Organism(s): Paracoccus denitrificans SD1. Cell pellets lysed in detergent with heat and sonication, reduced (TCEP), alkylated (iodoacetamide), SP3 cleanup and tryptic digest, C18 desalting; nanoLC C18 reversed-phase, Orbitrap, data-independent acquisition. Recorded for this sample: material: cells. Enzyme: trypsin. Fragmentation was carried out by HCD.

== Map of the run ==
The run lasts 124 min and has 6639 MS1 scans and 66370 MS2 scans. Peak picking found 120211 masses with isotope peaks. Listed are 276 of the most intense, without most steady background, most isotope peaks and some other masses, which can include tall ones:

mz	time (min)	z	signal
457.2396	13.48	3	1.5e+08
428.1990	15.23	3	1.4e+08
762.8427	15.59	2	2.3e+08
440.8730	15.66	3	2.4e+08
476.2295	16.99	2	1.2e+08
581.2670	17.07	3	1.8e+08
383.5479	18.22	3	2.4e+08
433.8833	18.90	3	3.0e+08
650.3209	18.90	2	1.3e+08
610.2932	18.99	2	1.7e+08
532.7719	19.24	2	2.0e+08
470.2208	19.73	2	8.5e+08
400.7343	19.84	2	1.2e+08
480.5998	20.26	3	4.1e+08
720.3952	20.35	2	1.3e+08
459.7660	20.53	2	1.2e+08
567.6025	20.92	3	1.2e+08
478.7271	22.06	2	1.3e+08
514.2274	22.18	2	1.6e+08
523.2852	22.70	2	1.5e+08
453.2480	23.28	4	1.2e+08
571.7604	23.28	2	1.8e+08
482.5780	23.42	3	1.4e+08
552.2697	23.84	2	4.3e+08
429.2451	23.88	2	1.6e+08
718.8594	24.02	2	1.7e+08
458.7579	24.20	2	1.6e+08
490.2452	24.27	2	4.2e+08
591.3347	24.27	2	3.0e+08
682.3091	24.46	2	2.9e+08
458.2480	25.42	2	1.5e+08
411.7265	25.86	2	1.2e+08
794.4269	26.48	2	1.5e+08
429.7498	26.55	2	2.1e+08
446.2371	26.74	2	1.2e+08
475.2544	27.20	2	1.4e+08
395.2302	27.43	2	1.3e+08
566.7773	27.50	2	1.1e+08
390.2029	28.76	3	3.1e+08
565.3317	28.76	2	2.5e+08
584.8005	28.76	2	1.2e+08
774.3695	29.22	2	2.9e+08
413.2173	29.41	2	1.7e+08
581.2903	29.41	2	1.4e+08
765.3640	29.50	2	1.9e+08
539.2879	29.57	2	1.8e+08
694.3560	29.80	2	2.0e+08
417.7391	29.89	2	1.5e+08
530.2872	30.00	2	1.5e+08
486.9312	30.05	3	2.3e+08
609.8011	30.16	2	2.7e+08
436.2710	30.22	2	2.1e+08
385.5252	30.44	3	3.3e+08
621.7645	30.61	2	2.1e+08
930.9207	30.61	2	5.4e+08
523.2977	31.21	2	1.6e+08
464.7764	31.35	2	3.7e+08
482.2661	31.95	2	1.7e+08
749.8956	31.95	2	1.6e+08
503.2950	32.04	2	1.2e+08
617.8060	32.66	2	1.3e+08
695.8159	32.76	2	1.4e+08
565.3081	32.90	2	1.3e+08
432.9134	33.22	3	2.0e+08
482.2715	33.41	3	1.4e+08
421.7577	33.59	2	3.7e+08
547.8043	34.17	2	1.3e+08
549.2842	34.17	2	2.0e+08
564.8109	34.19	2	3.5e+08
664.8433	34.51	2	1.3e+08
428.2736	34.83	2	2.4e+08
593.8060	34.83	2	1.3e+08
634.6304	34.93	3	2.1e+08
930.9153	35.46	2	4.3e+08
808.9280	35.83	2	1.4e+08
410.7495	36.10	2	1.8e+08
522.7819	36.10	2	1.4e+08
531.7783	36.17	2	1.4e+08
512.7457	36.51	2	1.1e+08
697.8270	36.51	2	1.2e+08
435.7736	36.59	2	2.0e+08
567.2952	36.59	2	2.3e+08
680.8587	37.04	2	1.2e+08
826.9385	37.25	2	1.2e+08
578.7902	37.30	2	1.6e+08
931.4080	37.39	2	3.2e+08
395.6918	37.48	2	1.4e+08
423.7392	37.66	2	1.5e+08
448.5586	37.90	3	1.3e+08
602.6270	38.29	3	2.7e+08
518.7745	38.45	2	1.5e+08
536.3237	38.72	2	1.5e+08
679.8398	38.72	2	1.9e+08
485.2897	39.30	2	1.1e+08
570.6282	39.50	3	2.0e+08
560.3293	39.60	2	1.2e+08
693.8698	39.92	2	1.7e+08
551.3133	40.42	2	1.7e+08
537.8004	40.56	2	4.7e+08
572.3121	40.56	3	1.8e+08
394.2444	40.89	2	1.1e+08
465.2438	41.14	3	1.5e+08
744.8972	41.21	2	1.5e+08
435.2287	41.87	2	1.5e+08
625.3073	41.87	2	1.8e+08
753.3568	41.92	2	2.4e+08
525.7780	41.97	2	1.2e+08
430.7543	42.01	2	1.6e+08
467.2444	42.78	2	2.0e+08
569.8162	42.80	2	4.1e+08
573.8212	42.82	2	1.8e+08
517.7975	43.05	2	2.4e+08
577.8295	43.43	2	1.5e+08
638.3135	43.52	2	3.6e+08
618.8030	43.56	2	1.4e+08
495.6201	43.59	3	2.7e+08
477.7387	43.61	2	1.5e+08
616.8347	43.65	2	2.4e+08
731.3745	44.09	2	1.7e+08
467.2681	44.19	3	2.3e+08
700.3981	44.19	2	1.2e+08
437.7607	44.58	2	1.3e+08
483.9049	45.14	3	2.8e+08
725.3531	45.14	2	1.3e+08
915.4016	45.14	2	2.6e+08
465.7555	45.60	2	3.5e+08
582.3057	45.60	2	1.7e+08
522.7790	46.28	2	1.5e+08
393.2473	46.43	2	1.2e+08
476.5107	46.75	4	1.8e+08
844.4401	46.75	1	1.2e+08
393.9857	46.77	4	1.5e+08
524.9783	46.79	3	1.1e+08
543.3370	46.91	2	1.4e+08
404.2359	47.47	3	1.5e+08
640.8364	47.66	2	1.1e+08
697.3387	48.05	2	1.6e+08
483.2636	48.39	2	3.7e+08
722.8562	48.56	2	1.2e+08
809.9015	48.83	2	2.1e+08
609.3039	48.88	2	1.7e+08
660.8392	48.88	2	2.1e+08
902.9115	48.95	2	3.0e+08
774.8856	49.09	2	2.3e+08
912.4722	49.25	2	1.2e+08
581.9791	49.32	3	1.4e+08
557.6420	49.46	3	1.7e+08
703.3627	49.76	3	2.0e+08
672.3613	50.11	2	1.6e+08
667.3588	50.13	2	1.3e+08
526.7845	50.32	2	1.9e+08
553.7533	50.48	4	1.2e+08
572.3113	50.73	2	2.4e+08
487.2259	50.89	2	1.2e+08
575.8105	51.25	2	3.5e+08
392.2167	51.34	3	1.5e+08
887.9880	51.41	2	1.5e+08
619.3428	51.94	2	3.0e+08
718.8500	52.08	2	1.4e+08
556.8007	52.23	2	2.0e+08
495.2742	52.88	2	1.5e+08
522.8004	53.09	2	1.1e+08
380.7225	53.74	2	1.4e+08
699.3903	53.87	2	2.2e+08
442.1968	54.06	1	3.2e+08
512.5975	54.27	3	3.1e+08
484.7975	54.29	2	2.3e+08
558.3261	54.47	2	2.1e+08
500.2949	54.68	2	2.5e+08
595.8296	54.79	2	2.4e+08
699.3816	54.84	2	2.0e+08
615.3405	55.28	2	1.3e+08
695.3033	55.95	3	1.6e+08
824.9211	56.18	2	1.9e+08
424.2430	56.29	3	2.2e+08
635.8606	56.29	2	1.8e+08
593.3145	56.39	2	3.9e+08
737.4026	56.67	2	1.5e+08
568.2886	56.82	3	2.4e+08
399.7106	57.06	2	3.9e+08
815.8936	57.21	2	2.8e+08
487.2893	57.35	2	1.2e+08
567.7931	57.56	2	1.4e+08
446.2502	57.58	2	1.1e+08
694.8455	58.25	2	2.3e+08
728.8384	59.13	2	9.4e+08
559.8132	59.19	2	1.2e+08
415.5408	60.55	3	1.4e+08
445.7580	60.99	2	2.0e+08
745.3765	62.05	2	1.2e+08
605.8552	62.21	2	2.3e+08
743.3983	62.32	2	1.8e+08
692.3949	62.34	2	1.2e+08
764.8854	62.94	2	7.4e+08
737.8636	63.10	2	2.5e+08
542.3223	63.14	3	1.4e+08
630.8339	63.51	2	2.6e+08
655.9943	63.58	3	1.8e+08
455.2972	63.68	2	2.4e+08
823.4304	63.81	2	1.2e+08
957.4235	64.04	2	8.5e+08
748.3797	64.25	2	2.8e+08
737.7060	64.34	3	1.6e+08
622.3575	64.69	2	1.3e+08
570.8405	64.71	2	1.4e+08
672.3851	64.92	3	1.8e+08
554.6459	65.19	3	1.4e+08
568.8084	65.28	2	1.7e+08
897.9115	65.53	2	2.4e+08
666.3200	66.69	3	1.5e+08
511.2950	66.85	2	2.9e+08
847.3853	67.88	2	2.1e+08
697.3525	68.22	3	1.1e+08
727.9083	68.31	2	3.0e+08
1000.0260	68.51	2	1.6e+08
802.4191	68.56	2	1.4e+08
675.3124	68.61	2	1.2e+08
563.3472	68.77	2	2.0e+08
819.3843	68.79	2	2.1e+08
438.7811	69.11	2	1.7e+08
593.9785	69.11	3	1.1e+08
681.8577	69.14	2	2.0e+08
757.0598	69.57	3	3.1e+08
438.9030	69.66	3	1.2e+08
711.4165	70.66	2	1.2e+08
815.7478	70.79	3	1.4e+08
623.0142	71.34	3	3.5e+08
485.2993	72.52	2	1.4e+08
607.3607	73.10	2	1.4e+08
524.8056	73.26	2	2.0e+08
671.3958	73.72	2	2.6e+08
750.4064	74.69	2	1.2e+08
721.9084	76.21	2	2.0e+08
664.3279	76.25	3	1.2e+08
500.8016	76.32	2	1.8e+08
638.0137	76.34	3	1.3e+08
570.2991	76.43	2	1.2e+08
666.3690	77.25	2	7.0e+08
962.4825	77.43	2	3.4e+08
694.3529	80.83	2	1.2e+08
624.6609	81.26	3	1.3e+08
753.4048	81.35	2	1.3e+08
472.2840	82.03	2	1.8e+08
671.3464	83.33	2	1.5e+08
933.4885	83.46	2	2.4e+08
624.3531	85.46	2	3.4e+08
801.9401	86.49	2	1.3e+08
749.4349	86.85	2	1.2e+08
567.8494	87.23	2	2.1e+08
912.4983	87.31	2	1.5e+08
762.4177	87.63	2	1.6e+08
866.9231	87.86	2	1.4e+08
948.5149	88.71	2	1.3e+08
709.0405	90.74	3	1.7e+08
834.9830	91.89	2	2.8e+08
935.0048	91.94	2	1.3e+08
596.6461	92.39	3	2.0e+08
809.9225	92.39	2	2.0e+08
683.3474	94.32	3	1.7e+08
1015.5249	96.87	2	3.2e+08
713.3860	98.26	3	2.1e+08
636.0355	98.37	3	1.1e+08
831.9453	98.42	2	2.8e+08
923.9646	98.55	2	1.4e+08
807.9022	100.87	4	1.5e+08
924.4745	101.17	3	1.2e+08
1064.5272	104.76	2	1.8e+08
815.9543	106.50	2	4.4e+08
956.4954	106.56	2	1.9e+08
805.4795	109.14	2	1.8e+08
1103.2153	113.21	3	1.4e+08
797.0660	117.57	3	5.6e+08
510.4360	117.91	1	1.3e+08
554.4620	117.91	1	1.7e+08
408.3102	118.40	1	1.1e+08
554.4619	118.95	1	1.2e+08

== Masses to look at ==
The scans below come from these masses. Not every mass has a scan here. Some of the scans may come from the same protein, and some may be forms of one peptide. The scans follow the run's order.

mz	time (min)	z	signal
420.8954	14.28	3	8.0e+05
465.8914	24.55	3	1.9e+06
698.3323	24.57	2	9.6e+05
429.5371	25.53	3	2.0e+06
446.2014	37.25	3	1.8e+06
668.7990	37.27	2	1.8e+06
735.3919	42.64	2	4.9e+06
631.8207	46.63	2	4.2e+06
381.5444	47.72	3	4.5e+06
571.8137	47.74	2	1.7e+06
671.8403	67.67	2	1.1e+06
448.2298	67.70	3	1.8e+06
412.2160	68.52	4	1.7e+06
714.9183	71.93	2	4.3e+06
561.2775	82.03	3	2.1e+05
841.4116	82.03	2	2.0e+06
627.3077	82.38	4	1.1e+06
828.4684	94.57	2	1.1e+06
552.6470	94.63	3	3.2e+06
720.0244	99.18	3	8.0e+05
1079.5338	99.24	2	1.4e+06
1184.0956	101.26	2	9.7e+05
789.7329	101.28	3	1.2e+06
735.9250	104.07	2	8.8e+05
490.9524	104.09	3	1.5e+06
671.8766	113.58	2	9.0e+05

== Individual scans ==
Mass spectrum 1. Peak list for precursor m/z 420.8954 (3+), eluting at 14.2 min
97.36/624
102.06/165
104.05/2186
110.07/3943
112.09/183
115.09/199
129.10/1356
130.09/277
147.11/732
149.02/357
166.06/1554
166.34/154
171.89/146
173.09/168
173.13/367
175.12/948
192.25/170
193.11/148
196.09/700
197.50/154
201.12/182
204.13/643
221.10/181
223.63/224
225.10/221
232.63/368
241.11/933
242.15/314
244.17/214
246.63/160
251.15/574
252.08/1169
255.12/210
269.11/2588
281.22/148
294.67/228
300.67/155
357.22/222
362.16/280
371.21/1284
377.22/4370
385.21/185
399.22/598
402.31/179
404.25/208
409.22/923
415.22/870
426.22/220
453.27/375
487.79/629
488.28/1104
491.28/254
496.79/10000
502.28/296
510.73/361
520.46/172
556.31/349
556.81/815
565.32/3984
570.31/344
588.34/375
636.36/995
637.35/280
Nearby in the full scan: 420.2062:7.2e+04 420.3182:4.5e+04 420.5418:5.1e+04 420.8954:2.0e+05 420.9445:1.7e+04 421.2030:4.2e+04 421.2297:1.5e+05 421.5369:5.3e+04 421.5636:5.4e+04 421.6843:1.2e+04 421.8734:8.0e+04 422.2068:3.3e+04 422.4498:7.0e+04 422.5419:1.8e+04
Best hit: MHSLRPIHNR - 99%
Protein: Glycosyltransferase 61 catalytic domain-containing protein (Pden_1294, A1B1K5)
Fragment matches:
175.12: y1+
426.22: y3+
636.36: y5+
453.27: y7++
496.79: y8++
565.32: y9++
377.22: y9+++
269.11: b2+
487.79: y8-H2O++
556.31: y9-H2O++
556.81: y9-NH3++
241.11: a2+
415.22: p-NH3+++
173.13: internal-SL-CO
201.12: internal-SL
225.10: internal-HS
357.22: internal-SLR
104.05: immonium M
110.07: immonium H
112.09: immonium R-NH3
Likely also present: IHGTM[Oxidation]DPSSIGK (3+), giving y1+ 147.11, y2+ 204.13, b2+ 251.15, y4+ 404.25, b4+ 409.22, y5+ 491.28, y6+ 588.34

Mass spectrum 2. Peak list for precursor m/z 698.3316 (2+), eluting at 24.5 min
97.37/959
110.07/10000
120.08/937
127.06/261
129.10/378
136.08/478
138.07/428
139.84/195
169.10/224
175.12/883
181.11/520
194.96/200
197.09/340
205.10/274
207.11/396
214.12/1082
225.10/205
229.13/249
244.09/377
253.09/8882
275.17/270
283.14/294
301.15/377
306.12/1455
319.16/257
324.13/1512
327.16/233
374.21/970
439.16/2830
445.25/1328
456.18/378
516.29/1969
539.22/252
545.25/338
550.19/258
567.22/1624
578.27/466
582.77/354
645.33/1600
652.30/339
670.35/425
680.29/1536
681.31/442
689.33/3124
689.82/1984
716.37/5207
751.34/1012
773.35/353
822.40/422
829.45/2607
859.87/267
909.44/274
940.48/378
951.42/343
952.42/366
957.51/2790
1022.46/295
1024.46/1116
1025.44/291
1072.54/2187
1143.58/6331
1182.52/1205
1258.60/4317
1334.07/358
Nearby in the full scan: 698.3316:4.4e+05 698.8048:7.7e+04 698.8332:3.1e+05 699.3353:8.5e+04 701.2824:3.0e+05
Best hit: HDADQLAEAAGAAR - 99%
Protein: Glycosyltransferase 61 catalytic domain-containing protein (Pden_1294, A1B1K5)
Fragment matches:
175.12: y1+
374.21: y4+
445.25: y5+
516.29: y6+
645.33: y7+
716.37: y8+
829.45: y9+
957.51: y10+
1072.54: y11+
1143.58: y12+
1258.60: y13+
253.09: b2+
324.13: b3+
439.16: b4+
567.22: b5+
680.29: b6+
751.34: b7+
951.42: b9+
1022.46: b10+
229.13: y2-NH3+
940.48: y10-NH3+
306.12: b3-H2O+
550.19: b5-NH3+
225.10: a2+
652.30: a6+
689.33: p-H2O++
689.82: p-NH3++
244.09: internal-DQ
110.07: immonium H
952.42: b9+ isotope
Likely also present: VNSANSLMSDTAGK (2+), giving b2+ 214.12, y3+ 275.17, b3+ 301.15, y8+ 822.40, y9+ 909.44

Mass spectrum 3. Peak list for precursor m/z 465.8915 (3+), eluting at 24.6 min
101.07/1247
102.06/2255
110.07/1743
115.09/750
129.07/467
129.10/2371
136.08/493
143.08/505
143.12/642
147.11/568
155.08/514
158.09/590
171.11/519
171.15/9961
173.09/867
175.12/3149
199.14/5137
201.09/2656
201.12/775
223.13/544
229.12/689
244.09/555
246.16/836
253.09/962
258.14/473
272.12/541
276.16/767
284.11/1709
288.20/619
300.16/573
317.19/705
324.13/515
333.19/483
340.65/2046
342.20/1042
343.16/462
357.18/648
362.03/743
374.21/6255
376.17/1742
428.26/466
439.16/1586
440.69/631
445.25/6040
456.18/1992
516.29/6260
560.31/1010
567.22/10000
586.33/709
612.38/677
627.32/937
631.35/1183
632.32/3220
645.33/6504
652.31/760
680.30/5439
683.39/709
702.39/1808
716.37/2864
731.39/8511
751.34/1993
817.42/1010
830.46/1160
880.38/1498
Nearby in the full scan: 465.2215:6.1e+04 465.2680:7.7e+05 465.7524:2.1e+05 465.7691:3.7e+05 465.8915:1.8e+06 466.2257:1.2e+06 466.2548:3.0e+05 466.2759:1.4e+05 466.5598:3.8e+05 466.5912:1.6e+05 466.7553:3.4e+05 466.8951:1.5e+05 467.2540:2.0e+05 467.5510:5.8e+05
Same neutral mass as scan 2, in a different charge state and at about the same time. Shared peaks include that scan's b6+, b7+, y1+, y4+, y5+, y6+, y7+ and y8+.
Best hit: HDADQLAEAAGAAR - 99%
Protein: Glycosyltransferase 61 catalytic domain-containing protein (Pden_1294, A1B1K5)
Fragment matches:
175.12: y1+
246.16: y2+
317.19: y3+
374.21: y4+
445.25: y5+
223.13: y5++
516.29: y6+
645.33: y7+
716.37: y8+
253.09: b2+
324.13: b3+
439.16: b4+
567.22: b5+
284.11: b5++
680.30: b6+
340.65: b6++
751.34: b7+
376.17: b7++
880.38: b8+
440.69: b8++
158.09: y1-NH3+
357.18: y4-NH3+
627.32: y7-H2O+
652.31: a6+
115.09: internal-AA-CO
129.07: internal-AG
143.08: internal-AA
173.09: internal-AE-CO
201.09: internal-AE
244.09: internal-DQ
272.12: internal-AEA
343.16: internal-AEAA
101.07: immonium Q
102.06: immonium E
110.07: immonium H

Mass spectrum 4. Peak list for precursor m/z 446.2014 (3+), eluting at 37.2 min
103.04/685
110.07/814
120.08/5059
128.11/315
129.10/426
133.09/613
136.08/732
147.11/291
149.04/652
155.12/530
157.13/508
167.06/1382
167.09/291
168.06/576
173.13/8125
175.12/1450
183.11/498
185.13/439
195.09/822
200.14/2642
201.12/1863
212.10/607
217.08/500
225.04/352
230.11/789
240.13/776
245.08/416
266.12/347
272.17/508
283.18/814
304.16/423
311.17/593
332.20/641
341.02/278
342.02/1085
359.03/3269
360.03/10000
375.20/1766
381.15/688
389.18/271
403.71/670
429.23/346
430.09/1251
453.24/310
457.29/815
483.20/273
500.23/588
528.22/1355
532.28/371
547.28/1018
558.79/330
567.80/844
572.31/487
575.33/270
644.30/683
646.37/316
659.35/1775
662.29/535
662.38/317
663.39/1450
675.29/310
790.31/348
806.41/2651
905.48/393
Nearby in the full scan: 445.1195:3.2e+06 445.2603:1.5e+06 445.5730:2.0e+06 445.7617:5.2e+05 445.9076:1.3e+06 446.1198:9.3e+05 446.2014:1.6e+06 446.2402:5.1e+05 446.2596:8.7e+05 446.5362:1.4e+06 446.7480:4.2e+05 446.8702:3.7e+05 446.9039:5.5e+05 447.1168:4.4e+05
Best hit: GHADFFDTAAER - 99%
Protein: Glycosyltransferase 61 catalytic domain-containing protein (Pden_1294, A1B1K5)
Fragment matches:
175.12: y1+
304.16: y2+
375.20: y3+
547.28: y5+
195.09: b2+
266.12: b3+
381.15: b4+
528.22: b5+
675.29: b6+
790.31: b7+
644.30: y6-H2O+
167.09: a2+
500.23: a5+
110.07: immonium H
120.08: immonium F
Likely also present: SIAGTVFSDGKPR (3+), giving b2+ 201.12, y2+ 272.17, y4+ 457.29, y5+ 572.31, y6+ 659.35, y7+ 806.41, y8+ 905.48

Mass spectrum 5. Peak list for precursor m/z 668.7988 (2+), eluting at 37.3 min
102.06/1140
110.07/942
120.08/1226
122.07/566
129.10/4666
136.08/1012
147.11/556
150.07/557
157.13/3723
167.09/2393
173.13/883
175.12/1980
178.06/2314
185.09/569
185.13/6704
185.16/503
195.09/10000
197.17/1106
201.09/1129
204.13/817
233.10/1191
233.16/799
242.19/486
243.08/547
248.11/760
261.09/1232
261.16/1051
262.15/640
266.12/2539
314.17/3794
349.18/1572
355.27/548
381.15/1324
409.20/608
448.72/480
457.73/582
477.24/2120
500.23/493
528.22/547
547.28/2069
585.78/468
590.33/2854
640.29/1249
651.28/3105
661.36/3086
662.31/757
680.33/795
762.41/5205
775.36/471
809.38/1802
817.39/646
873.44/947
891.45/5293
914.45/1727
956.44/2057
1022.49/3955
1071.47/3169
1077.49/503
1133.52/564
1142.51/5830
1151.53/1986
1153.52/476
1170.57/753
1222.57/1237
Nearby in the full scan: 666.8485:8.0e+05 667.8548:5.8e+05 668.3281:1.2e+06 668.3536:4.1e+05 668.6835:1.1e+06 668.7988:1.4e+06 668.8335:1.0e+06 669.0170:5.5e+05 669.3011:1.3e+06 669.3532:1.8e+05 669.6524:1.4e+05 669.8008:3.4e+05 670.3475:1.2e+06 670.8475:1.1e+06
Same neutral mass as scan 4, at another charge and at about the same time. The peaks in common include scan 4's b2+, b3+, b4+, b5+, y1+ and y5+.
Best hit: GHADFFDTAAER - 99%
Protein: Glycosyltransferase 61 catalytic domain-containing protein (Pden_1294, A1B1K5)
Fragment matches:
175.12: y1+
547.28: y5+
662.31: y6+
809.38: y7+
956.44: y8+
1071.47: y9+
1142.51: y10+
640.29: y11++
195.09: b2+
266.12: b3+
381.15: b4+
528.22: b5+
248.11: b3-H2O+
167.09: a2+
500.23: a5+
102.06: immonium E
110.07: immonium H
120.08: immonium F

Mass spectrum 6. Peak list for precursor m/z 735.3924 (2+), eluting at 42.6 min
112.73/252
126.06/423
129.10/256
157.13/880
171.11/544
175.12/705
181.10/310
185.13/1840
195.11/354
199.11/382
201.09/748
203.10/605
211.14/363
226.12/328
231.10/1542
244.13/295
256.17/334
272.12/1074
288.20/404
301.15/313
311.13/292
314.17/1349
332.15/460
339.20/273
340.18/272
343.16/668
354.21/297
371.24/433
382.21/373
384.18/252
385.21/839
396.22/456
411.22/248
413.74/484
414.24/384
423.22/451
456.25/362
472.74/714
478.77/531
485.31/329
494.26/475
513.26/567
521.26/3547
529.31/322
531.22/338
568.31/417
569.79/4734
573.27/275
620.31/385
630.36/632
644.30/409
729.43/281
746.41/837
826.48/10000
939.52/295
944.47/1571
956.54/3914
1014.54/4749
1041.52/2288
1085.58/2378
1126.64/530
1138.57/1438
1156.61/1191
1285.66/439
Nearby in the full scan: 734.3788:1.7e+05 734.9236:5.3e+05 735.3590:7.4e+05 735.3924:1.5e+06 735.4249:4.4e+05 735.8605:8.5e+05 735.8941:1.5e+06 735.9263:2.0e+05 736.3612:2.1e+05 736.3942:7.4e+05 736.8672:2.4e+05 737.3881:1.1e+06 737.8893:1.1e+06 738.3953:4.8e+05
Best hit: LAEAAGMPVTSAPVR - 99%
Protein: Glycosyltransferase 61 catalytic domain-containing protein (Pden_1294, A1B1K5)
Fragment matches:
175.12: y1+
371.24: y3+
529.31: y5+
630.36: y6+
729.43: y7+
826.48: y8+
413.74: y8++
1014.54: y10+
1085.58: y11+
1156.61: y12+
1285.66: y13+
185.13: b2+
314.17: b3+
385.21: b4+
456.25: b5+
513.26: b6+
644.30: b7+
354.21: y3-NH3+
157.13: a2+
201.09: internal-AE
272.12: internal-AEA
343.16: internal-AEAA
Likely also present: TETPPPLSDDELR (2+), giving b2+ 231.10, y2+ 288.20, b3+ 332.15, y8+ 944.47, y9+ 1041.52, y10+ 1138.57

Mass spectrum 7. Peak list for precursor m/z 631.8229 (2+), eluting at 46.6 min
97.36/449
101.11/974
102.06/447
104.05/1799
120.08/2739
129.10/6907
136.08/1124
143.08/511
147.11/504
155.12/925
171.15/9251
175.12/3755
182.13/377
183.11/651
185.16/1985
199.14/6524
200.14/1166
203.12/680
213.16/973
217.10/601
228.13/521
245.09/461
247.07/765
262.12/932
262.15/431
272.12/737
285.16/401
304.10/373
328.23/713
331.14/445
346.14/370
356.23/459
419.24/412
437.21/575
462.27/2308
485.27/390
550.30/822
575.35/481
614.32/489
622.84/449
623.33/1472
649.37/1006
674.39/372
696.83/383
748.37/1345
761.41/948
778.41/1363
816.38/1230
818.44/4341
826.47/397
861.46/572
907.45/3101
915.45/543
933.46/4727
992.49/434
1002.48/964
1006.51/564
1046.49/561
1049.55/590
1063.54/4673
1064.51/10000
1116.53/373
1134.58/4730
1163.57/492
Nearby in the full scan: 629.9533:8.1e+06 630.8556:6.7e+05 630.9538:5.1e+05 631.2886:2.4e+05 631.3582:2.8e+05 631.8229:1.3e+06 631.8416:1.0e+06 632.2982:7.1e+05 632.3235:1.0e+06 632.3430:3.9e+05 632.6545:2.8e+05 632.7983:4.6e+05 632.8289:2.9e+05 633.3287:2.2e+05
Best hit: VVMDGEGISLSR - 99%
Protein: Dual-specificity RNA methyltransferase RlmN (rlmN, A1B4Z8)
Fragment matches:
175.12: y1+
262.15: y2+
462.27: y4+
575.35: y5+
761.41: y7+
818.44: y8+
933.46: y9+
1064.51: y10+
1163.57: y11+
199.14: b2+
915.45: y9-H2O+
1046.49: y10-H2O+
171.15: a2+
247.07: internal-MD
304.10: internal-MDG
346.14: internal-VMD
102.06: immonium E
104.05: immonium M
Likely also present: KAGVEEVIFDR (2+), giving b2+ 200.14, b4+ 356.23, y3+ 437.21, b5+ 485.27, y4+ 550.30, y5+ 649.37, y6+ 778.41, b8+ 826.47, y7+ 907.45, y9+ 1063.54, y10+ 1134.58

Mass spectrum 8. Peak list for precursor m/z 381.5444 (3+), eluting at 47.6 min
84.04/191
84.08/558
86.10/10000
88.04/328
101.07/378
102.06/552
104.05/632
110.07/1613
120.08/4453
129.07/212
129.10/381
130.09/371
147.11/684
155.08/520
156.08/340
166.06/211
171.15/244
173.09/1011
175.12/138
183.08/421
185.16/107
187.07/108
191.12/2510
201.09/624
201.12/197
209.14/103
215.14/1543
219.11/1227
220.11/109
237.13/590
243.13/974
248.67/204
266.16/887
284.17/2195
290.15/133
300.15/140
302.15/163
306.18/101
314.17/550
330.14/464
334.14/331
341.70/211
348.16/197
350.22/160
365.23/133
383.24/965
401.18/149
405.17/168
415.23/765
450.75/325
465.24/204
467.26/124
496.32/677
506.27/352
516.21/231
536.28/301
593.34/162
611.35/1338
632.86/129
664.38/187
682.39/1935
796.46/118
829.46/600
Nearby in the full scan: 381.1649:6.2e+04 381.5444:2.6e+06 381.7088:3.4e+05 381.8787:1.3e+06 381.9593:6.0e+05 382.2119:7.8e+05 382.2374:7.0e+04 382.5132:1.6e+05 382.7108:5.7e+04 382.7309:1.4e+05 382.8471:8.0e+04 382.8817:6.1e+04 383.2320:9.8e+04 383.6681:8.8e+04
Best hit: IEAFADIVHK - 99%
Protein: Dual-specificity RNA methyltransferase RlmN (rlmN, A1B4Z8)
Fragment matches:
147.11: y1+
284.17: y2+
383.24: y3+
496.32: y4+
248.67: y4++
611.35: y5+
306.18: y5++
682.39: y6+
341.70: y6++
829.46: y7+
415.23: y7++
450.75: y8++
243.13: b2+
314.17: b3+
129.10: y1-H2O+
130.09: y1-NH3+
266.16: y2-H2O+
365.23: y3-H2O+
593.34: y5-H2O+
664.38: y6-H2O+
506.27: y9-H2O++
215.14: a2+
173.09: internal-EA-CO
183.08: internal-EA-H2O
187.07: internal-AD
191.12: internal-AF-CO
201.09: internal-EA
209.14: internal-VH-CO
219.11: internal-AF
237.13: internal-VH
290.15: internal-AFA
300.15: internal-ADI
330.14: internal-EAF-H2O
334.14: internal-FAD
348.16: internal-EAF
350.22: internal-IVH
405.17: internal-AFAD
465.24: internal-DIVH
84.04: immonium E-H2O
84.08: immonium K-NH3
86.10: immonium L/I
88.04: immonium D
102.06: immonium E
110.07: immonium H
120.08: immonium F

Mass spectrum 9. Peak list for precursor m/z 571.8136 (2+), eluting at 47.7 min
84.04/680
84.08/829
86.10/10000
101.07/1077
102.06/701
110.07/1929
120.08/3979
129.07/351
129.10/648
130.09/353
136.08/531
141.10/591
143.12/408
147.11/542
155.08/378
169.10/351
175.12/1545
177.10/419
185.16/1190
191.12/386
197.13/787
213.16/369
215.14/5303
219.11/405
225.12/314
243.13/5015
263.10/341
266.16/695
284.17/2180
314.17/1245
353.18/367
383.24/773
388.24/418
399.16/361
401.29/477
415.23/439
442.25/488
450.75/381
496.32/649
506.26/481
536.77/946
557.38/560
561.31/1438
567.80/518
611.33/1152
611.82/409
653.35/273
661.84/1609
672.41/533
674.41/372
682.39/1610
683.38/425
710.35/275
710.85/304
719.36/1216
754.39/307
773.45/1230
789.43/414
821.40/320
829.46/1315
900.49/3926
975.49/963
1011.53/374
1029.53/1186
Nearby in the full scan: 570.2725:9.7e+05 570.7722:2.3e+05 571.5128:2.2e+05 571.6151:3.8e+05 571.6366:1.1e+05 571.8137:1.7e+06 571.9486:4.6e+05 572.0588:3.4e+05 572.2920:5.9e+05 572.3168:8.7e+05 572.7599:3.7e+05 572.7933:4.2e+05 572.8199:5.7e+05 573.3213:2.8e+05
Same neutral mass as scan 8, at another charge and at about the same time. Shared peaks include that scan's y1+, y2+, y3+, y4+, y6+, y7+, y7++ and y8++.
Best hit: IEAFADIVHK - 99%
Protein: Dual-specificity RNA methyltransferase RlmN (rlmN, A1B4Z8)
Fragment matches:
147.11: y1+
284.17: y2+
383.24: y3+
496.32: y4+
682.39: y6+
829.46: y7+
415.23: y7++
900.49: y8+
450.75: y8++
1029.53: y9+
243.13: b2+
314.17: b3+
129.10: y1-H2O+
130.09: y1-NH3+
266.16: y2-H2O+
1011.53: y9-H2O+
506.26: y9-H2O++
225.12: b2-H2O+
215.14: a2+
185.16: internal-IV-CO
191.12: internal-AF-CO
213.16: internal-IV
219.11: internal-AF
84.04: immonium E-H2O
84.08: immonium K-NH3
86.10: immonium L/I
102.06: immonium E
110.07: immonium H
120.08: immonium F

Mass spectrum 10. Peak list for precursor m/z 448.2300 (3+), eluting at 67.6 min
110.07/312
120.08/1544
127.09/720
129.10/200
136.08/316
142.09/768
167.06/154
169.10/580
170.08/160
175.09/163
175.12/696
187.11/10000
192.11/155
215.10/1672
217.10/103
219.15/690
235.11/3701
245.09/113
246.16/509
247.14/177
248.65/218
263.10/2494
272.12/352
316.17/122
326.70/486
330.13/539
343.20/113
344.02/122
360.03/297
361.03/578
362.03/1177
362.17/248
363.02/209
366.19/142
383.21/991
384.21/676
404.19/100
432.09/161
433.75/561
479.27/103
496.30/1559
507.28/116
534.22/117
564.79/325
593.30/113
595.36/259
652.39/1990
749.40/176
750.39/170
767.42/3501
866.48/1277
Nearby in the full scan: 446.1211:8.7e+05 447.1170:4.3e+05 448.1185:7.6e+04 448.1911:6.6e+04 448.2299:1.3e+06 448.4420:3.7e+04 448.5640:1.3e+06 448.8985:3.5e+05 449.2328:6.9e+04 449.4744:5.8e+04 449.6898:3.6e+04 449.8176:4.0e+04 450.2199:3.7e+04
Best hit: DVDFVDGVLHAR - 99%
Protein: Glycosyltransferase 61 catalytic domain-containing protein (Pden_1294, A1B1K5)
Fragment matches:
175.12: y1+
246.16: y2+
383.21: y3+
192.11: y3++
496.30: y4+
248.65: y4++
595.36: y5+
652.39: y6+
326.70: y6++
767.42: y7+
384.21: y7++
866.48: y8+
433.75: y8++
507.28: y9++
564.79: y10++
215.10: b2+
330.13: b3+
366.19: y3-NH3+
479.27: y4-NH3+
749.40: y7-H2O+
750.39: y7-NH3+
187.11: a2+
235.11: internal-DF-CO
263.10: internal-DF
272.12: internal-VDG
362.17: internal-VDF
110.07: immonium H
120.08: immonium F

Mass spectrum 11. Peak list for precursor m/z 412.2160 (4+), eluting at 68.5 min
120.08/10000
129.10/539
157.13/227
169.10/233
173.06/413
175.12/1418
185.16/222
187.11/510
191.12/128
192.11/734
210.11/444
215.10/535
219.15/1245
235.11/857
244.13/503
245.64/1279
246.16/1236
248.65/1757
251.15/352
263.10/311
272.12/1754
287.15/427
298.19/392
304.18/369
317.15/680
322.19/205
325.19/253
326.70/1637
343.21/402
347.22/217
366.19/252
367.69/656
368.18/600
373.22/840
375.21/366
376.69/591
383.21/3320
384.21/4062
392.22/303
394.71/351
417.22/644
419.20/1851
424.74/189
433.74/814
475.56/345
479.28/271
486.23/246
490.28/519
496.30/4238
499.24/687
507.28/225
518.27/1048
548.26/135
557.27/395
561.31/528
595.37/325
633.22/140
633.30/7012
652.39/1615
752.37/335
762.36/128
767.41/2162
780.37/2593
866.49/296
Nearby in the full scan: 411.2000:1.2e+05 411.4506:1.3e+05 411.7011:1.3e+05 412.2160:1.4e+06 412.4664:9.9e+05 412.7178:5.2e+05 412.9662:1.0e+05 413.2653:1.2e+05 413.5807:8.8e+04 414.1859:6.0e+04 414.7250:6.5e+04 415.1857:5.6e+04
Compared with scan 10, this peptide measures about 303.17 Da heavier. The peaks in common include scan 10's y5+, y6+, y6++, y7+, y7++, y8+, y8++ and y9++. Shifted by that mass: scan 10's b2+ to 518.27 (b4+ here), b3+ to 633.30 (b5+ here).
Best hit: FRDVDFVDGVLHAR - 99%
Protein: Glycosyltransferase 61 catalytic domain-containing protein (Pden_1294, A1B1K5)
Fragment matches:
175.12: y1+
246.16: y2+
383.21: y3+
192.11: y3++
496.30: y4+
248.65: y4++
595.37: y5+
298.19: y5++
652.39: y6+
326.70: y6++
767.41: y7+
384.21: y7++
866.49: y8+
433.74: y8++
507.28: y9++
304.18: b2+
419.20: b3+
210.11: b3++
518.27: b4+
633.30: b5+
317.15: b5++
780.37: b6+
366.19: y3-NH3+
479.28: y4-NH3+
375.21: y7-H2O++
424.74: y8-H2O++
287.15: b2-NH3+
490.28: a4+
752.37: a6+
173.06: internal-DG
187.11: internal-DV-CO
215.10: internal-DV
235.11: internal-DF-CO
251.15: internal-LH
263.10: internal-DF
272.12: internal-VDG
322.19: internal-LHA
486.23: internal-RDVD
120.08: immonium F

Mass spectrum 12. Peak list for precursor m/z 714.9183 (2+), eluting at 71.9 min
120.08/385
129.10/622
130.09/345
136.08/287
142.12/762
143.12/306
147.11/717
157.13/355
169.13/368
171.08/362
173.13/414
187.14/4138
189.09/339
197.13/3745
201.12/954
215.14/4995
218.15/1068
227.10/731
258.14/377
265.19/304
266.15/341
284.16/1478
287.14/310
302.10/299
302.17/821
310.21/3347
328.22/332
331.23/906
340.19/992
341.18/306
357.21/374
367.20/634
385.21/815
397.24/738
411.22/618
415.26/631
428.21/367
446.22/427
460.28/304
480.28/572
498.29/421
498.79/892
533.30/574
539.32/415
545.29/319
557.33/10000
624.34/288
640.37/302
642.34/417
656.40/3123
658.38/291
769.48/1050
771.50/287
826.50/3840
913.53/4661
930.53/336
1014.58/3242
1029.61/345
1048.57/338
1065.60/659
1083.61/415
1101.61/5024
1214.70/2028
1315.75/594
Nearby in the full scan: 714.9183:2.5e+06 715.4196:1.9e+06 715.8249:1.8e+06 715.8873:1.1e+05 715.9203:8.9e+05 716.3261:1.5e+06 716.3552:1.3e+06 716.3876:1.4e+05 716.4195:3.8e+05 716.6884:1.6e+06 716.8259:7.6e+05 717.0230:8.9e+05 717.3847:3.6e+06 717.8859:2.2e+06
Best hit: ITLSTSGIVPEIAK - 99%
Protein: Dual-specificity RNA methyltransferase RlmN (rlmN, A1B4Z8)
Fragment matches:
147.11: y1+
218.15: y2+
331.23: y3+
460.28: y4+
557.33: y5+
656.40: y6+
769.48: y7+
826.50: y8+
913.53: y9+
1014.58: y10+
1101.61: y11+
1214.70: y12+
1315.75: y13+
215.14: b2+
328.22: b3+
415.26: b4+
129.10: y1-H2O+
130.09: y1-NH3+
201.12: y2-NH3+
539.32: y5-H2O+
498.79: y10-H2O++
1083.61: y11-H2O+
197.13: b2-H2O+
310.21: b3-H2O+
397.24: b4-H2O+
498.29: b5-H2O+
642.34: b7-H2O+
187.14: a2+
171.08: internal-ST-H2O
189.09: internal-ST
227.10: internal-PE
258.14: internal-SGI
284.16: internal-TLS-H2O
302.17: internal-TLS
340.19: internal-PEI
357.21: internal-SGIV
411.22: internal-PEIA

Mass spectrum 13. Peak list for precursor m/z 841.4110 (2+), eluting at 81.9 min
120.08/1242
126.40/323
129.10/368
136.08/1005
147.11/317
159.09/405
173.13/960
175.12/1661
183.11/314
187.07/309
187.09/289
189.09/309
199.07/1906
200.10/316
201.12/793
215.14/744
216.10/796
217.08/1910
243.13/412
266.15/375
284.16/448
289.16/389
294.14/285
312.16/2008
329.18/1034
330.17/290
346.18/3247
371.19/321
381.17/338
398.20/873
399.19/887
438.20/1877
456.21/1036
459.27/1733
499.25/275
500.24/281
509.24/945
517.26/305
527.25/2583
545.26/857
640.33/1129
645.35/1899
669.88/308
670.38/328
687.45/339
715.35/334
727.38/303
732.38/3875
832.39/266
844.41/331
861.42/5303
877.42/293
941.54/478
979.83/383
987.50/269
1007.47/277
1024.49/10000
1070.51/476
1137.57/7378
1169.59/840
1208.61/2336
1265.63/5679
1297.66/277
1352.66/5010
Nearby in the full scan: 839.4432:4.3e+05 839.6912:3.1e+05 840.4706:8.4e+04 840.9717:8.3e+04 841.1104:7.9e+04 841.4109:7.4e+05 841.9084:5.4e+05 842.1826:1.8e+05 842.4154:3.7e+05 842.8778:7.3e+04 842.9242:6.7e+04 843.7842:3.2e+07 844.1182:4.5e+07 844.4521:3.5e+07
Best hit: ESLSGALYESWIGNR - 99%
Protein: Glycosyltransferase 61 catalytic domain-containing protein (Pden_1294, A1B1K5)
Fragment matches:
175.12: y1+
289.16: y2+
346.18: y3+
459.27: y4+
645.35: y5+
732.38: y6+
861.42: y7+
1024.49: y8+
1137.57: y9+
1208.61: y10+
1265.63: y11+
1352.66: y12+
217.08: b2+
330.17: b3+
545.26: b6+
715.35: y6-NH3+
1007.47: y8-NH3+
199.07: b2-H2O+
312.16: b3-H2O+
399.19: b4-H2O+
456.21: b5-H2O+
527.25: b6-H2O+
640.33: b7-H2O+
189.09: a2+
517.26: a6+
173.13: internal-SL-CO
183.11: internal-SL-H2O
201.12: internal-SL
216.10: internal-SGA
329.18: internal-LSGA
136.08: immonium Y
159.09: immonium W

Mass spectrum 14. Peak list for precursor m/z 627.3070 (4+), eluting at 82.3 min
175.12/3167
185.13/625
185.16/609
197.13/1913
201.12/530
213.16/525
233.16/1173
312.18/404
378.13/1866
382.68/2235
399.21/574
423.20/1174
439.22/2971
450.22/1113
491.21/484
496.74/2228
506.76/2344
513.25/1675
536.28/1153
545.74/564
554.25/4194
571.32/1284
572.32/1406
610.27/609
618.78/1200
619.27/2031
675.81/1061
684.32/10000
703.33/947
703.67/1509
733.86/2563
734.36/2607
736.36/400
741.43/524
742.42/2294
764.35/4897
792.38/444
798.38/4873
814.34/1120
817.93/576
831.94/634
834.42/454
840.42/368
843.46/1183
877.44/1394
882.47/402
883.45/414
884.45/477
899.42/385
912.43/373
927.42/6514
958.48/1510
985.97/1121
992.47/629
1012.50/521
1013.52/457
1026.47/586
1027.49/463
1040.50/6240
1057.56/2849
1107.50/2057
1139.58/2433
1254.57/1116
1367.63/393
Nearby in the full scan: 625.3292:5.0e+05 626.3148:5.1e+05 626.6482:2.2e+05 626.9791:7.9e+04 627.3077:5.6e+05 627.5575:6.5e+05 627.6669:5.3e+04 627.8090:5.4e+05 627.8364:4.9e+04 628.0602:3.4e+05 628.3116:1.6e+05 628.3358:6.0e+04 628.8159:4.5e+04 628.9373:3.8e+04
Best hit: IGEVHFDELVLFDDLHNNSHR - 99%
Protein: Glycosyltransferase 61 catalytic domain-containing protein (Pden_1294, A1B1K5)
Fragment matches:
175.12: y1+
312.18: y2+
399.21: y3+
513.25: y4+
764.35: y6+
382.68: y6++
877.44: y7+
439.22: y7++
992.47: y8+
496.74: y8++
1107.50: y9+
554.25: y9++
1254.57: y10+
1367.63: y11+
684.32: y11++
733.86: y12++
912.43: y15++
985.97: y16++
736.36: y18+++
536.28: b5+
798.38: b7+
927.42: b8+
1040.50: b9+
1139.58: b10+
703.33: b18+++
610.27: y5-NH3+
545.74: y9-NH3++
618.78: y10-H2O++
619.27: y10-NH3++
675.81: y11-NH3++
899.42: a8+
185.16: internal-LV-CO
213.16: internal-LV
378.13: internal-FDD
423.20: internal-GEVH
491.21: internal-LFDD
703.67: b18+++ isotope
734.36: y12++ isotope

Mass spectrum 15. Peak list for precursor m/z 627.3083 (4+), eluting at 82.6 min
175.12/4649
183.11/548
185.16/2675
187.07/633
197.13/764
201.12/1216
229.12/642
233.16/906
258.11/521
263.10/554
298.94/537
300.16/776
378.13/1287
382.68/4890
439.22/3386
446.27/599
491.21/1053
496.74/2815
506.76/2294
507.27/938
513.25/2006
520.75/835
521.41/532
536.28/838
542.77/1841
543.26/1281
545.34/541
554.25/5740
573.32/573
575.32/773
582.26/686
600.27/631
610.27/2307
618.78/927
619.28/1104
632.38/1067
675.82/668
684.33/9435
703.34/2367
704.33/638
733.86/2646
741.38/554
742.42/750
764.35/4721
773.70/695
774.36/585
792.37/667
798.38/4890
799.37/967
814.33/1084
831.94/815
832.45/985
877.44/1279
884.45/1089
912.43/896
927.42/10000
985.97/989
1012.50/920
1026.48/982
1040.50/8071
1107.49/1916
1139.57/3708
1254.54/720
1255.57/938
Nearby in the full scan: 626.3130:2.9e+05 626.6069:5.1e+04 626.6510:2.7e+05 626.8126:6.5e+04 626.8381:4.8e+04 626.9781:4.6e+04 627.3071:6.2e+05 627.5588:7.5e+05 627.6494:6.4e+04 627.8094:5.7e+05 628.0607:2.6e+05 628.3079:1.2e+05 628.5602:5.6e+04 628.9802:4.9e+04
The same precursor as scan 14 and at about the same time. Shared peaks include that scan's y7++, y8++, y9+, y9++, y11++, y12++, y15++ and y16++.
Best hit: IGEVHFDELVLFDDLHNNSHR - 99%
Protein: Glycosyltransferase 61 catalytic domain-containing protein (Pden_1294, A1B1K5)
Fragment matches:
175.12: y1+
513.25: y4+
764.35: y6+
382.68: y6++
877.44: y7+
439.22: y7++
496.74: y8++
1107.49: y9+
554.25: y9++
684.33: y11++
733.86: y12++
912.43: y15++
985.97: y16++
300.16: b3+
536.28: b5+
798.38: b7+
927.42: b8+
1040.50: b9+
520.75: b9++
1139.57: b10+
703.34: b18+++
610.27: y5-NH3+
618.78: y10-H2O++
619.28: y10-NH3++
187.07: internal-GE
201.12: internal-EV-CO
229.12: internal-EV
263.10: internal-FD
378.13: internal-FDD
491.21: internal-LFDD

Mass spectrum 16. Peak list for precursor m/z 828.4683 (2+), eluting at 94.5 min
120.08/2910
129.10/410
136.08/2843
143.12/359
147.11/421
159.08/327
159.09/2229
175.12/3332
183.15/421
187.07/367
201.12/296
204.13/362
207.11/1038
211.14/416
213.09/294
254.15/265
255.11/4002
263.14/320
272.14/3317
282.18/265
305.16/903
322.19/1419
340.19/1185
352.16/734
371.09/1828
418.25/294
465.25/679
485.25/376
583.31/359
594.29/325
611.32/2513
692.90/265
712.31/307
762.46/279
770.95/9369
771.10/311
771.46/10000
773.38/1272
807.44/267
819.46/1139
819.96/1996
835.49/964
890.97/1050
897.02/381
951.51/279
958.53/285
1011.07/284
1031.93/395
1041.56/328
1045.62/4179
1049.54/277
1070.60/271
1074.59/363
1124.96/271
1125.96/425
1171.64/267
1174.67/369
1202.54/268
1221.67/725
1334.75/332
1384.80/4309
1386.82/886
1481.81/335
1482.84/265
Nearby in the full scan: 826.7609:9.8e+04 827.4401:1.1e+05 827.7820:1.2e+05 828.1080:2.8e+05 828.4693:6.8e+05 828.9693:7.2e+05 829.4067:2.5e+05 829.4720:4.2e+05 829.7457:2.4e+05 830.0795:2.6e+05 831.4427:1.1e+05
Best hit: DRPLEPLPGVFIFR - 99%
Protein: Glycosyltransferase 61 catalytic domain-containing protein (Pden_1294, A1B1K5)
Fragment matches:
175.12: y1+
322.19: y2+
835.49: y7+
418.25: y7++
1045.62: y9+
1174.67: y10+
1384.80: y12+
692.90: y12++
770.95: y13++
272.14: b2+
611.32: b5+
1074.59: b10+
1221.67: b11+
1334.75: b12+
1481.81: b13+
305.16: y2-NH3+
255.11: b2-NH3+
352.16: b3-NH3+
465.25: b4-NH3+
594.29: b5-NH3+
819.46: p-H2O++
819.96: p-NH3++
183.15: internal-PL-CO
211.14: internal-PL
254.15: internal-PGV
340.19: internal-PLE
120.08: immonium F
771.46: y13++ isotope

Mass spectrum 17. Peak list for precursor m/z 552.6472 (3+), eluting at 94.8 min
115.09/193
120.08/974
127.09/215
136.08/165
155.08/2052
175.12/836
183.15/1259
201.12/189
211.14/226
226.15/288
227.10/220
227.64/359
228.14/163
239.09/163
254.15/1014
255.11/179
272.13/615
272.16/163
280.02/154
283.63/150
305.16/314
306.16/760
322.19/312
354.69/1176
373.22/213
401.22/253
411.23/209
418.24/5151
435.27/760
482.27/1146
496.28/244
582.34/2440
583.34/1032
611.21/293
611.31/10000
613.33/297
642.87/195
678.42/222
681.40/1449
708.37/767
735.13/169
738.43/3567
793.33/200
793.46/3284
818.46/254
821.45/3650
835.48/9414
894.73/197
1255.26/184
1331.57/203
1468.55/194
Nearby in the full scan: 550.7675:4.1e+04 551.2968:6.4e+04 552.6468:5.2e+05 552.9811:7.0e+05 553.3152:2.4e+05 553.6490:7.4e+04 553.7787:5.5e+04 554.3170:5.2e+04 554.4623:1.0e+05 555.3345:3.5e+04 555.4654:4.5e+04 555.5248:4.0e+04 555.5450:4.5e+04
Same neutral mass as scan 16, at another charge and at about the same time. Recurring here: scan 16's b2+, b5+, y1+, y2+, y7+ and y7++.
Best hit: DRPLEPLPGVFIFR - 99%
Protein: Glycosyltransferase 61 catalytic domain-containing protein (Pden_1294, A1B1K5)
Fragment matches:
175.12: y1+
322.19: y2+
435.27: y3+
582.34: y4+
681.40: y5+
738.43: y6+
835.48: y7+
418.24: y7++
272.13: b2+
482.27: b4+
611.31: b5+
306.16: b5++
708.37: b6+
354.69: b6++
821.45: b7+
411.23: b7++
305.16: y2-NH3+
818.46: y7-NH3+
255.11: b2-NH3+
793.46: a7+
127.09: internal-PG-CO
155.08: internal-PG
183.15: internal-PL-CO
211.14: internal-PL
227.10: internal-EP
254.15: internal-PGV
401.22: internal-PGVF
120.08: immonium F

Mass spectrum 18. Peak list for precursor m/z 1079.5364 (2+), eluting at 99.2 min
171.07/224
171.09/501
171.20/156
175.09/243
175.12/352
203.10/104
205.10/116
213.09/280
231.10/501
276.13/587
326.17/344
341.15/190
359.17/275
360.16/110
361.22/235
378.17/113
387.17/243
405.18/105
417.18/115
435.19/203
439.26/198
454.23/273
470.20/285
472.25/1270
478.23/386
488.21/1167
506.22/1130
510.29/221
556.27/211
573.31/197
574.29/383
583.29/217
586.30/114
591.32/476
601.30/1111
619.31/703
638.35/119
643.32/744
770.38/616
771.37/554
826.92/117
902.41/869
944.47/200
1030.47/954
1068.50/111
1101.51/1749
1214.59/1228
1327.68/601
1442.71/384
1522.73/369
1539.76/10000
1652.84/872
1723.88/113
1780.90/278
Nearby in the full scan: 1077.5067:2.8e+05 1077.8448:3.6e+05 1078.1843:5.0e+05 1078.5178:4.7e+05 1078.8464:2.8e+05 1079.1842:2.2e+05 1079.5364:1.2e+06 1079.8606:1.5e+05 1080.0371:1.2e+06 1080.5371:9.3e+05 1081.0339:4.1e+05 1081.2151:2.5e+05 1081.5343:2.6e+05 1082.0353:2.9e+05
Best hit: TEFGALPDILAQMQGNPAER - 99%
Protein: Glycosyltransferase 61 catalytic domain-containing protein (Pden_1294, A1B1K5)
Fragment matches:
175.12: y1+
472.25: y4+
586.30: y5+
643.32: y6+
771.37: y7+
902.41: y8+
1030.47: y9+
1101.51: y10+
1214.59: y11+
1327.68: y12+
1442.71: y13+
1539.76: y14+
770.38: y14++
1652.84: y15+
826.92: y15++
1723.88: y16+
1780.90: y17+
231.10: b2+
378.17: b3+
435.19: b4+
506.22: b5+
619.31: b6+
944.47: b9+
1522.73: y14-NH3+
213.09: b2-H2O+
360.16: b3-H2O+
417.18: b4-H2O+
488.21: b5-H2O+
601.30: b6-H2O+
203.10: a2+
478.23: a5+
591.32: a6+
205.10: internal-FG
276.13: internal-FGA
326.17: internal-LPD
405.18: internal-EFGA
439.26: internal-LPDI
510.29: internal-PDILA
638.35: internal-PDILAQ

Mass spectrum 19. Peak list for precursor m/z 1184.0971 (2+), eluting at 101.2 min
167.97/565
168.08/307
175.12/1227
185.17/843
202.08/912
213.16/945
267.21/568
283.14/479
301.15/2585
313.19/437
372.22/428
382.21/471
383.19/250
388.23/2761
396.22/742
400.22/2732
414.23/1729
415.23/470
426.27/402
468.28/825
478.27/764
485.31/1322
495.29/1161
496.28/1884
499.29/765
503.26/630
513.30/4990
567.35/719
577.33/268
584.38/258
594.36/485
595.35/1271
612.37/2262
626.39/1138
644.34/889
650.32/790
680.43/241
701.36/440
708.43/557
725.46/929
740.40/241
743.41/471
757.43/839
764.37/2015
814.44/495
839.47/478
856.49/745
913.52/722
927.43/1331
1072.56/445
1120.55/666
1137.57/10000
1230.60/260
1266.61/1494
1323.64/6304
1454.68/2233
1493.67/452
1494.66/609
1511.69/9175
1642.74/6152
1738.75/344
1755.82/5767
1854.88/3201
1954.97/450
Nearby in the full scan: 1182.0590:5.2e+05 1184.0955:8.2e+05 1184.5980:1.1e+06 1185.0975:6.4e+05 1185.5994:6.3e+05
Best hit: LVSNVVLMGMGEPLYNFDNVR - 99%
Protein: Dual-specificity RNA methyltransferase RlmN (rlmN, A1B4Z8)
Fragment matches:
175.12: y1+
388.23: y3+
503.26: y4+
764.37: y6+
927.43: y7+
1137.57: y9+
1266.61: y10+
1323.64: y11+
1454.68: y12+
1511.69: y13+
1642.74: y14+
1755.82: y15+
1854.88: y16+
213.16: b2+
414.23: b4+
513.30: b5+
612.37: b6+
725.46: b7+
856.49: b8+
913.52: b9+
1120.55: y9-NH3+
1493.67: y13-H2O+
1494.66: y13-NH3+
396.22: b4-H2O+
495.29: b5-H2O+
496.28: b5-NH3+
594.36: b6-H2O+
595.35: b6-NH3+
708.43: b7-NH3+
839.47: b8-NH3+
185.17: a2+
485.31: a5+
584.38: a6+
202.08: internal-SN
283.14: internal-VSN-H2O
301.15: internal-VSN
313.19: internal-NVV
400.22: internal-VSNV
426.27: internal-NVVL

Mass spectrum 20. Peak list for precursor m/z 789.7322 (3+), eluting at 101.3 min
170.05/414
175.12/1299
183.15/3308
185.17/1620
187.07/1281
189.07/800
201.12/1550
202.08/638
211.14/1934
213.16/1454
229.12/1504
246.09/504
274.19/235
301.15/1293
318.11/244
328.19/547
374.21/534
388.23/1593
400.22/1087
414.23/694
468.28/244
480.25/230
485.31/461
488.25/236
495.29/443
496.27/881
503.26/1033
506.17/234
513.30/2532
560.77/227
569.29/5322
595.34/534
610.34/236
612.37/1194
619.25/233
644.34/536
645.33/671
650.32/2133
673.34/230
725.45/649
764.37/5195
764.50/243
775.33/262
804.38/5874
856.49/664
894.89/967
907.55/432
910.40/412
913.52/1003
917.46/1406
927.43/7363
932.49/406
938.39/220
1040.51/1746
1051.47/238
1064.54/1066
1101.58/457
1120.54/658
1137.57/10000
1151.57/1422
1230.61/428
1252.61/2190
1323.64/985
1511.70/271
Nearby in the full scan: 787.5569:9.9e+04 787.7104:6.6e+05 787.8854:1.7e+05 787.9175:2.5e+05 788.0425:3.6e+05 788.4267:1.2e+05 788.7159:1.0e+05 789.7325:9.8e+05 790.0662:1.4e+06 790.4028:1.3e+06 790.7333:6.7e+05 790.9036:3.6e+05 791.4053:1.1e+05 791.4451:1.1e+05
The same neutral mass as scan 19, at another charge and at about the same time. Shared peaks include scan 19's y1+, y3+, y4+, y6+, y7+, y9+, y11+ and y13+.
Best hit: LVSNVVLMGMGEPLYNFDNVR - 99%
Protein: Dual-specificity RNA methyltransferase RlmN (rlmN, A1B4Z8)
Fragment matches:
175.12: y1+
274.19: y2+
388.23: y3+
503.26: y4+
650.32: y5+
764.37: y6+
927.43: y7+
1040.51: y8+
1137.57: y9+
569.29: y9++
1323.64: y11+
1511.70: y13+
213.16: b2+
414.23: b4+
513.30: b5+
612.37: b6+
725.45: b7+
856.49: b8+
913.52: b9+
1101.58: b11+
1230.61: b12+
910.40: y7-NH3+
1120.54: y9-NH3+
560.77: y9-NH3++
495.29: b5-H2O+
496.27: b5-NH3+
595.34: b6-NH3+
185.17: a2+
485.31: a5+
183.15: internal-PL-CO
187.07: internal-GE
189.07: internal-MG
202.08: internal-SN
211.14: internal-PL
246.09: internal-GMG
301.15: internal-VSN
318.11: internal-MGE
374.21: internal-PLY
400.22: internal-VSNV
488.25: internal-PLYN
Likely also present: DIVTSFLPGWTGMR (2+), giving b2+ 229.12, b3+ 328.19, y7+ 804.38, y8+ 917.46, y9+ 1064.54, y10+ 1151.57, y11+ 1252.61

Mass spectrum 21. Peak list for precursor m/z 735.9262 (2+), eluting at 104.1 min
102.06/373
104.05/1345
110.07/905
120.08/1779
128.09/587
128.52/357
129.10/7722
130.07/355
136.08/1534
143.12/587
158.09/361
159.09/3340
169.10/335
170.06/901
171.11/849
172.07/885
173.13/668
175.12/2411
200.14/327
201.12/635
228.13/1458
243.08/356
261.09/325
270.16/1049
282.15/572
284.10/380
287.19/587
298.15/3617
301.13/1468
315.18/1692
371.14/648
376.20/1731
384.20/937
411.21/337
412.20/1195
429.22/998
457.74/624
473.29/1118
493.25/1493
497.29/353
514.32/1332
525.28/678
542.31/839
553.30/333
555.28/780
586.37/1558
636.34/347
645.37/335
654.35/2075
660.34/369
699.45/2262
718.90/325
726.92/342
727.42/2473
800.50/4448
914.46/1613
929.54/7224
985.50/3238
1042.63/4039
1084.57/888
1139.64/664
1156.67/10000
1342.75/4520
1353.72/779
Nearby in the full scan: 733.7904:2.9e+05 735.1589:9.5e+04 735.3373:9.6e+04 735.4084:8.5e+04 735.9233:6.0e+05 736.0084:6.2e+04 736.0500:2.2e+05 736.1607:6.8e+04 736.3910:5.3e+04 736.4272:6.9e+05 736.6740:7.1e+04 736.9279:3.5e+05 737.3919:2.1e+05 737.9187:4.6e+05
Best hit: KWNIETLLNALR - 99%
Protein: Dual-specificity RNA methyltransferase RlmN (rlmN, A1B4Z8)
Fragment matches:
175.12: y1+
473.29: y4+
586.37: y5+
699.45: y6+
800.50: y7+
929.54: y8+
1042.63: y9+
1156.67: y10+
1342.75: y11+
315.18: b2+
429.22: b3+
542.31: b4+
158.09: y1-NH3+
1139.64: y10-NH3+
298.15: b2-NH3+
411.21: b3-H2O+
412.20: b3-NH3+
525.28: b4-NH3+
287.19: a2+
514.32: a4+
726.92: p-H2O++
727.42: p-NH3++
200.14: internal-NI-CO
228.13: internal-NI
301.13: internal-WN
102.06: immonium E
159.09: immonium W

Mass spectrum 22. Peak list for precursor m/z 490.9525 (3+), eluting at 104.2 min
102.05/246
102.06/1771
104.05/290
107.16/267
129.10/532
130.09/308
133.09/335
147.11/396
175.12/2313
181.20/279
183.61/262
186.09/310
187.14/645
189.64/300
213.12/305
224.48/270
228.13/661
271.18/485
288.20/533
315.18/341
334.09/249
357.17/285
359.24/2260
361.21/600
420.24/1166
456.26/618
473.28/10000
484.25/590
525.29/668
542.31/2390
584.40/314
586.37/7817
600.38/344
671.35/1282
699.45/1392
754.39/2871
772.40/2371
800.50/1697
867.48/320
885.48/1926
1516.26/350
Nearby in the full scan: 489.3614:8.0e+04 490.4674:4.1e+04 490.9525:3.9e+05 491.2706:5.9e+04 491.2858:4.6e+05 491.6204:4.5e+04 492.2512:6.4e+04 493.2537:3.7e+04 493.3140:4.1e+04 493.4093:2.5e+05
The same neutral mass as scan 21, in a different charge state and at about the same time. The peaks in common include that scan's b2+, b4+, y1+, y4+, y5+, y6+ and y7+.
Best hit: KWNIETLLNALR - 99%
Protein: Dual-specificity RNA methyltransferase RlmN (rlmN, A1B4Z8)
Fragment matches:
175.12: y1+
288.20: y2+
359.24: y3+
473.28: y4+
586.37: y5+
699.45: y6+
800.50: y7+
315.18: b2+
542.31: b4+
671.35: b5+
772.40: b6+
885.48: b7+
271.18: y2-NH3+
456.26: y4-NH3+
525.29: b4-NH3+
754.39: b6-H2O+
867.48: b7-H2O+
186.09: internal-NA
228.13: internal-NI
102.06: immonium E

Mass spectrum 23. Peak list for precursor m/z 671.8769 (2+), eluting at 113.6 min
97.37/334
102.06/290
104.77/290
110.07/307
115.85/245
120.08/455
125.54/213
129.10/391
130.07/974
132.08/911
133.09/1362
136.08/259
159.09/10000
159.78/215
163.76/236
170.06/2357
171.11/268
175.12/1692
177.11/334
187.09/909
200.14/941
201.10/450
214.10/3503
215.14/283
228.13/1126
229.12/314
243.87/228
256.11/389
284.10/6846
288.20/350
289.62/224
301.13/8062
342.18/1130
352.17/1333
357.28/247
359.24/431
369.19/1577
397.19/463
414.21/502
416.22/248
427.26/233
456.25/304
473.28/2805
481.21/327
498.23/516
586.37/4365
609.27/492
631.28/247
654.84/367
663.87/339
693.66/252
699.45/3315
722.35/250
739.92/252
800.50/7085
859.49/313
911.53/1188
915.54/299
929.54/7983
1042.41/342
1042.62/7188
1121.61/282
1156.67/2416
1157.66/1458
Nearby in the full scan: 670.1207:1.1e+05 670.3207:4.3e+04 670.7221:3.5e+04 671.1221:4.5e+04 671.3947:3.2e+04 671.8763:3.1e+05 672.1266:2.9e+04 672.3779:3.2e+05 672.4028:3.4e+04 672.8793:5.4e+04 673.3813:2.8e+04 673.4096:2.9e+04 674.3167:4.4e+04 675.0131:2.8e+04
Compared with scan 22, this peptide measures about 128.10 Da lighter. Shared peaks include scan 22's y1+, y2+, y3+, y4+, y5+, y6+ and y7+. Shifted by that mass: that scan's b4+ to 414.21 (b3+ here).
Best hit: WNIETLLNALR - 99%
Protein: Dual-specificity RNA methyltransferase RlmN (rlmN, A1B4Z8)
Fragment matches:
175.12: y1+
288.20: y2+
359.24: y3+
473.28: y4+
586.37: y5+
699.45: y6+
800.50: y7+
929.54: y8+
1042.62: y9+
1156.67: y10+
301.13: b2+
414.21: b3+
456.25: y4-NH3+
911.53: y8-H2O+
284.10: b2-NH3+
397.19: b3-NH3+
200.14: internal-NI-CO
215.14: internal-TL
228.13: internal-NI
102.06: immonium E
159.09: immonium W

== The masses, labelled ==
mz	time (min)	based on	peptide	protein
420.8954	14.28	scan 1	MHSLRPIHNR	Glycosyltransferase 61 catalytic domain-containing protein (A1B1K5)
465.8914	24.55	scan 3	HDADQLAEAAGAAR	Glycosyltransferase 61 catalytic domain-containing protein (A1B1K5)
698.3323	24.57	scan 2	HDADQLAEAAGAAR	Glycosyltransferase 61 catalytic domain-containing protein (A1B1K5)
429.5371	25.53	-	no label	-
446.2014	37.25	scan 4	GHADFFDTAAER	Glycosyltransferase 61 catalytic domain-containing protein (A1B1K5)
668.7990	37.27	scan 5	GHADFFDTAAER	Glycosyltransferase 61 catalytic domain-containing protein (A1B1K5)
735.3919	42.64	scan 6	LAEAAGMPVTSAPVR	Glycosyltransferase 61 catalytic domain-containing protein (A1B1K5)
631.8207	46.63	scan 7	VVMDGEGISLSR	rlmN
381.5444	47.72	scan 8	IEAFADIVHK	rlmN
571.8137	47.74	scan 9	IEAFADIVHK	rlmN
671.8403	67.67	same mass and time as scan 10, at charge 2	DVDFVDGVLHAR	Glycosyltransferase 61 catalytic domain-containing protein (A1B1K5)
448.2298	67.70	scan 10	DVDFVDGVLHAR	Glycosyltransferase 61 catalytic domain-containing protein (A1B1K5)
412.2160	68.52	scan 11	FRDVDFVDGVLHAR	Glycosyltransferase 61 catalytic domain-containing protein (A1B1K5)
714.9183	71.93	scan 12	ITLSTSGIVPEIAK	rlmN
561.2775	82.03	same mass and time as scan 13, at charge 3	ESLSGALYESWIGNR	Glycosyltransferase 61 catalytic domain-containing protein (A1B1K5)
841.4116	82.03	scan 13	ESLSGALYESWIGNR	Glycosyltransferase 61 catalytic domain-containing protein (A1B1K5)
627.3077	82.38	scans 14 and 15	IGEVHFDELVLFDDLHNNSHR	Glycosyltransferase 61 catalytic domain-containing protein (A1B1K5)
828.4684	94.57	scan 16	DRPLEPLPGVFIFR	Glycosyltransferase 61 catalytic domain-containing protein (A1B1K5)
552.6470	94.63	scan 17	DRPLEPLPGVFIFR	Glycosyltransferase 61 catalytic domain-containing protein (A1B1K5)
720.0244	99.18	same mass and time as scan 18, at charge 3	TEFGALPDILAQMQGNPAER	Glycosyltransferase 61 catalytic domain-containing protein (A1B1K5)
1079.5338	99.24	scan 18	TEFGALPDILAQMQGNPAER	Glycosyltransferase 61 catalytic domain-containing protein (A1B1K5)
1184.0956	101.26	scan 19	LVSNVVLMGMGEPLYNFDNVR	rlmN
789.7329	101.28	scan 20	LVSNVVLMGMGEPLYNFDNVR	rlmN
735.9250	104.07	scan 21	KWNIETLLNALR	rlmN
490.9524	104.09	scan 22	KWNIETLLNALR	rlmN
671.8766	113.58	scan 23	WNIETLLNALR	rlmN

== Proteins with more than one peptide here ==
- Scans 1, 2, 3, 4, 5, 6, 10, 11, 13, 14, 15, 16, 17 and 18: 10 peptides of Glycosyltransferase 61 catalytic domain-containing protein (Pden_1294, A1B1K5). These scans cover residues 1-10, 18-29, 56-75, 84-97, 118-132, 147-161, 179-199, 213-226 and 259-272 of its 354 residues.
- Scans 7, 8, 9, 12, 19, 20, 21, 22 and 23: 6 peptides of Dual-specificity RNA methyltransferase RlmN (rlmN, A1B4Z8). These scans cover residues 184-204, 209-220, 223-236, 266-277 and 340-349 of its 391 residues.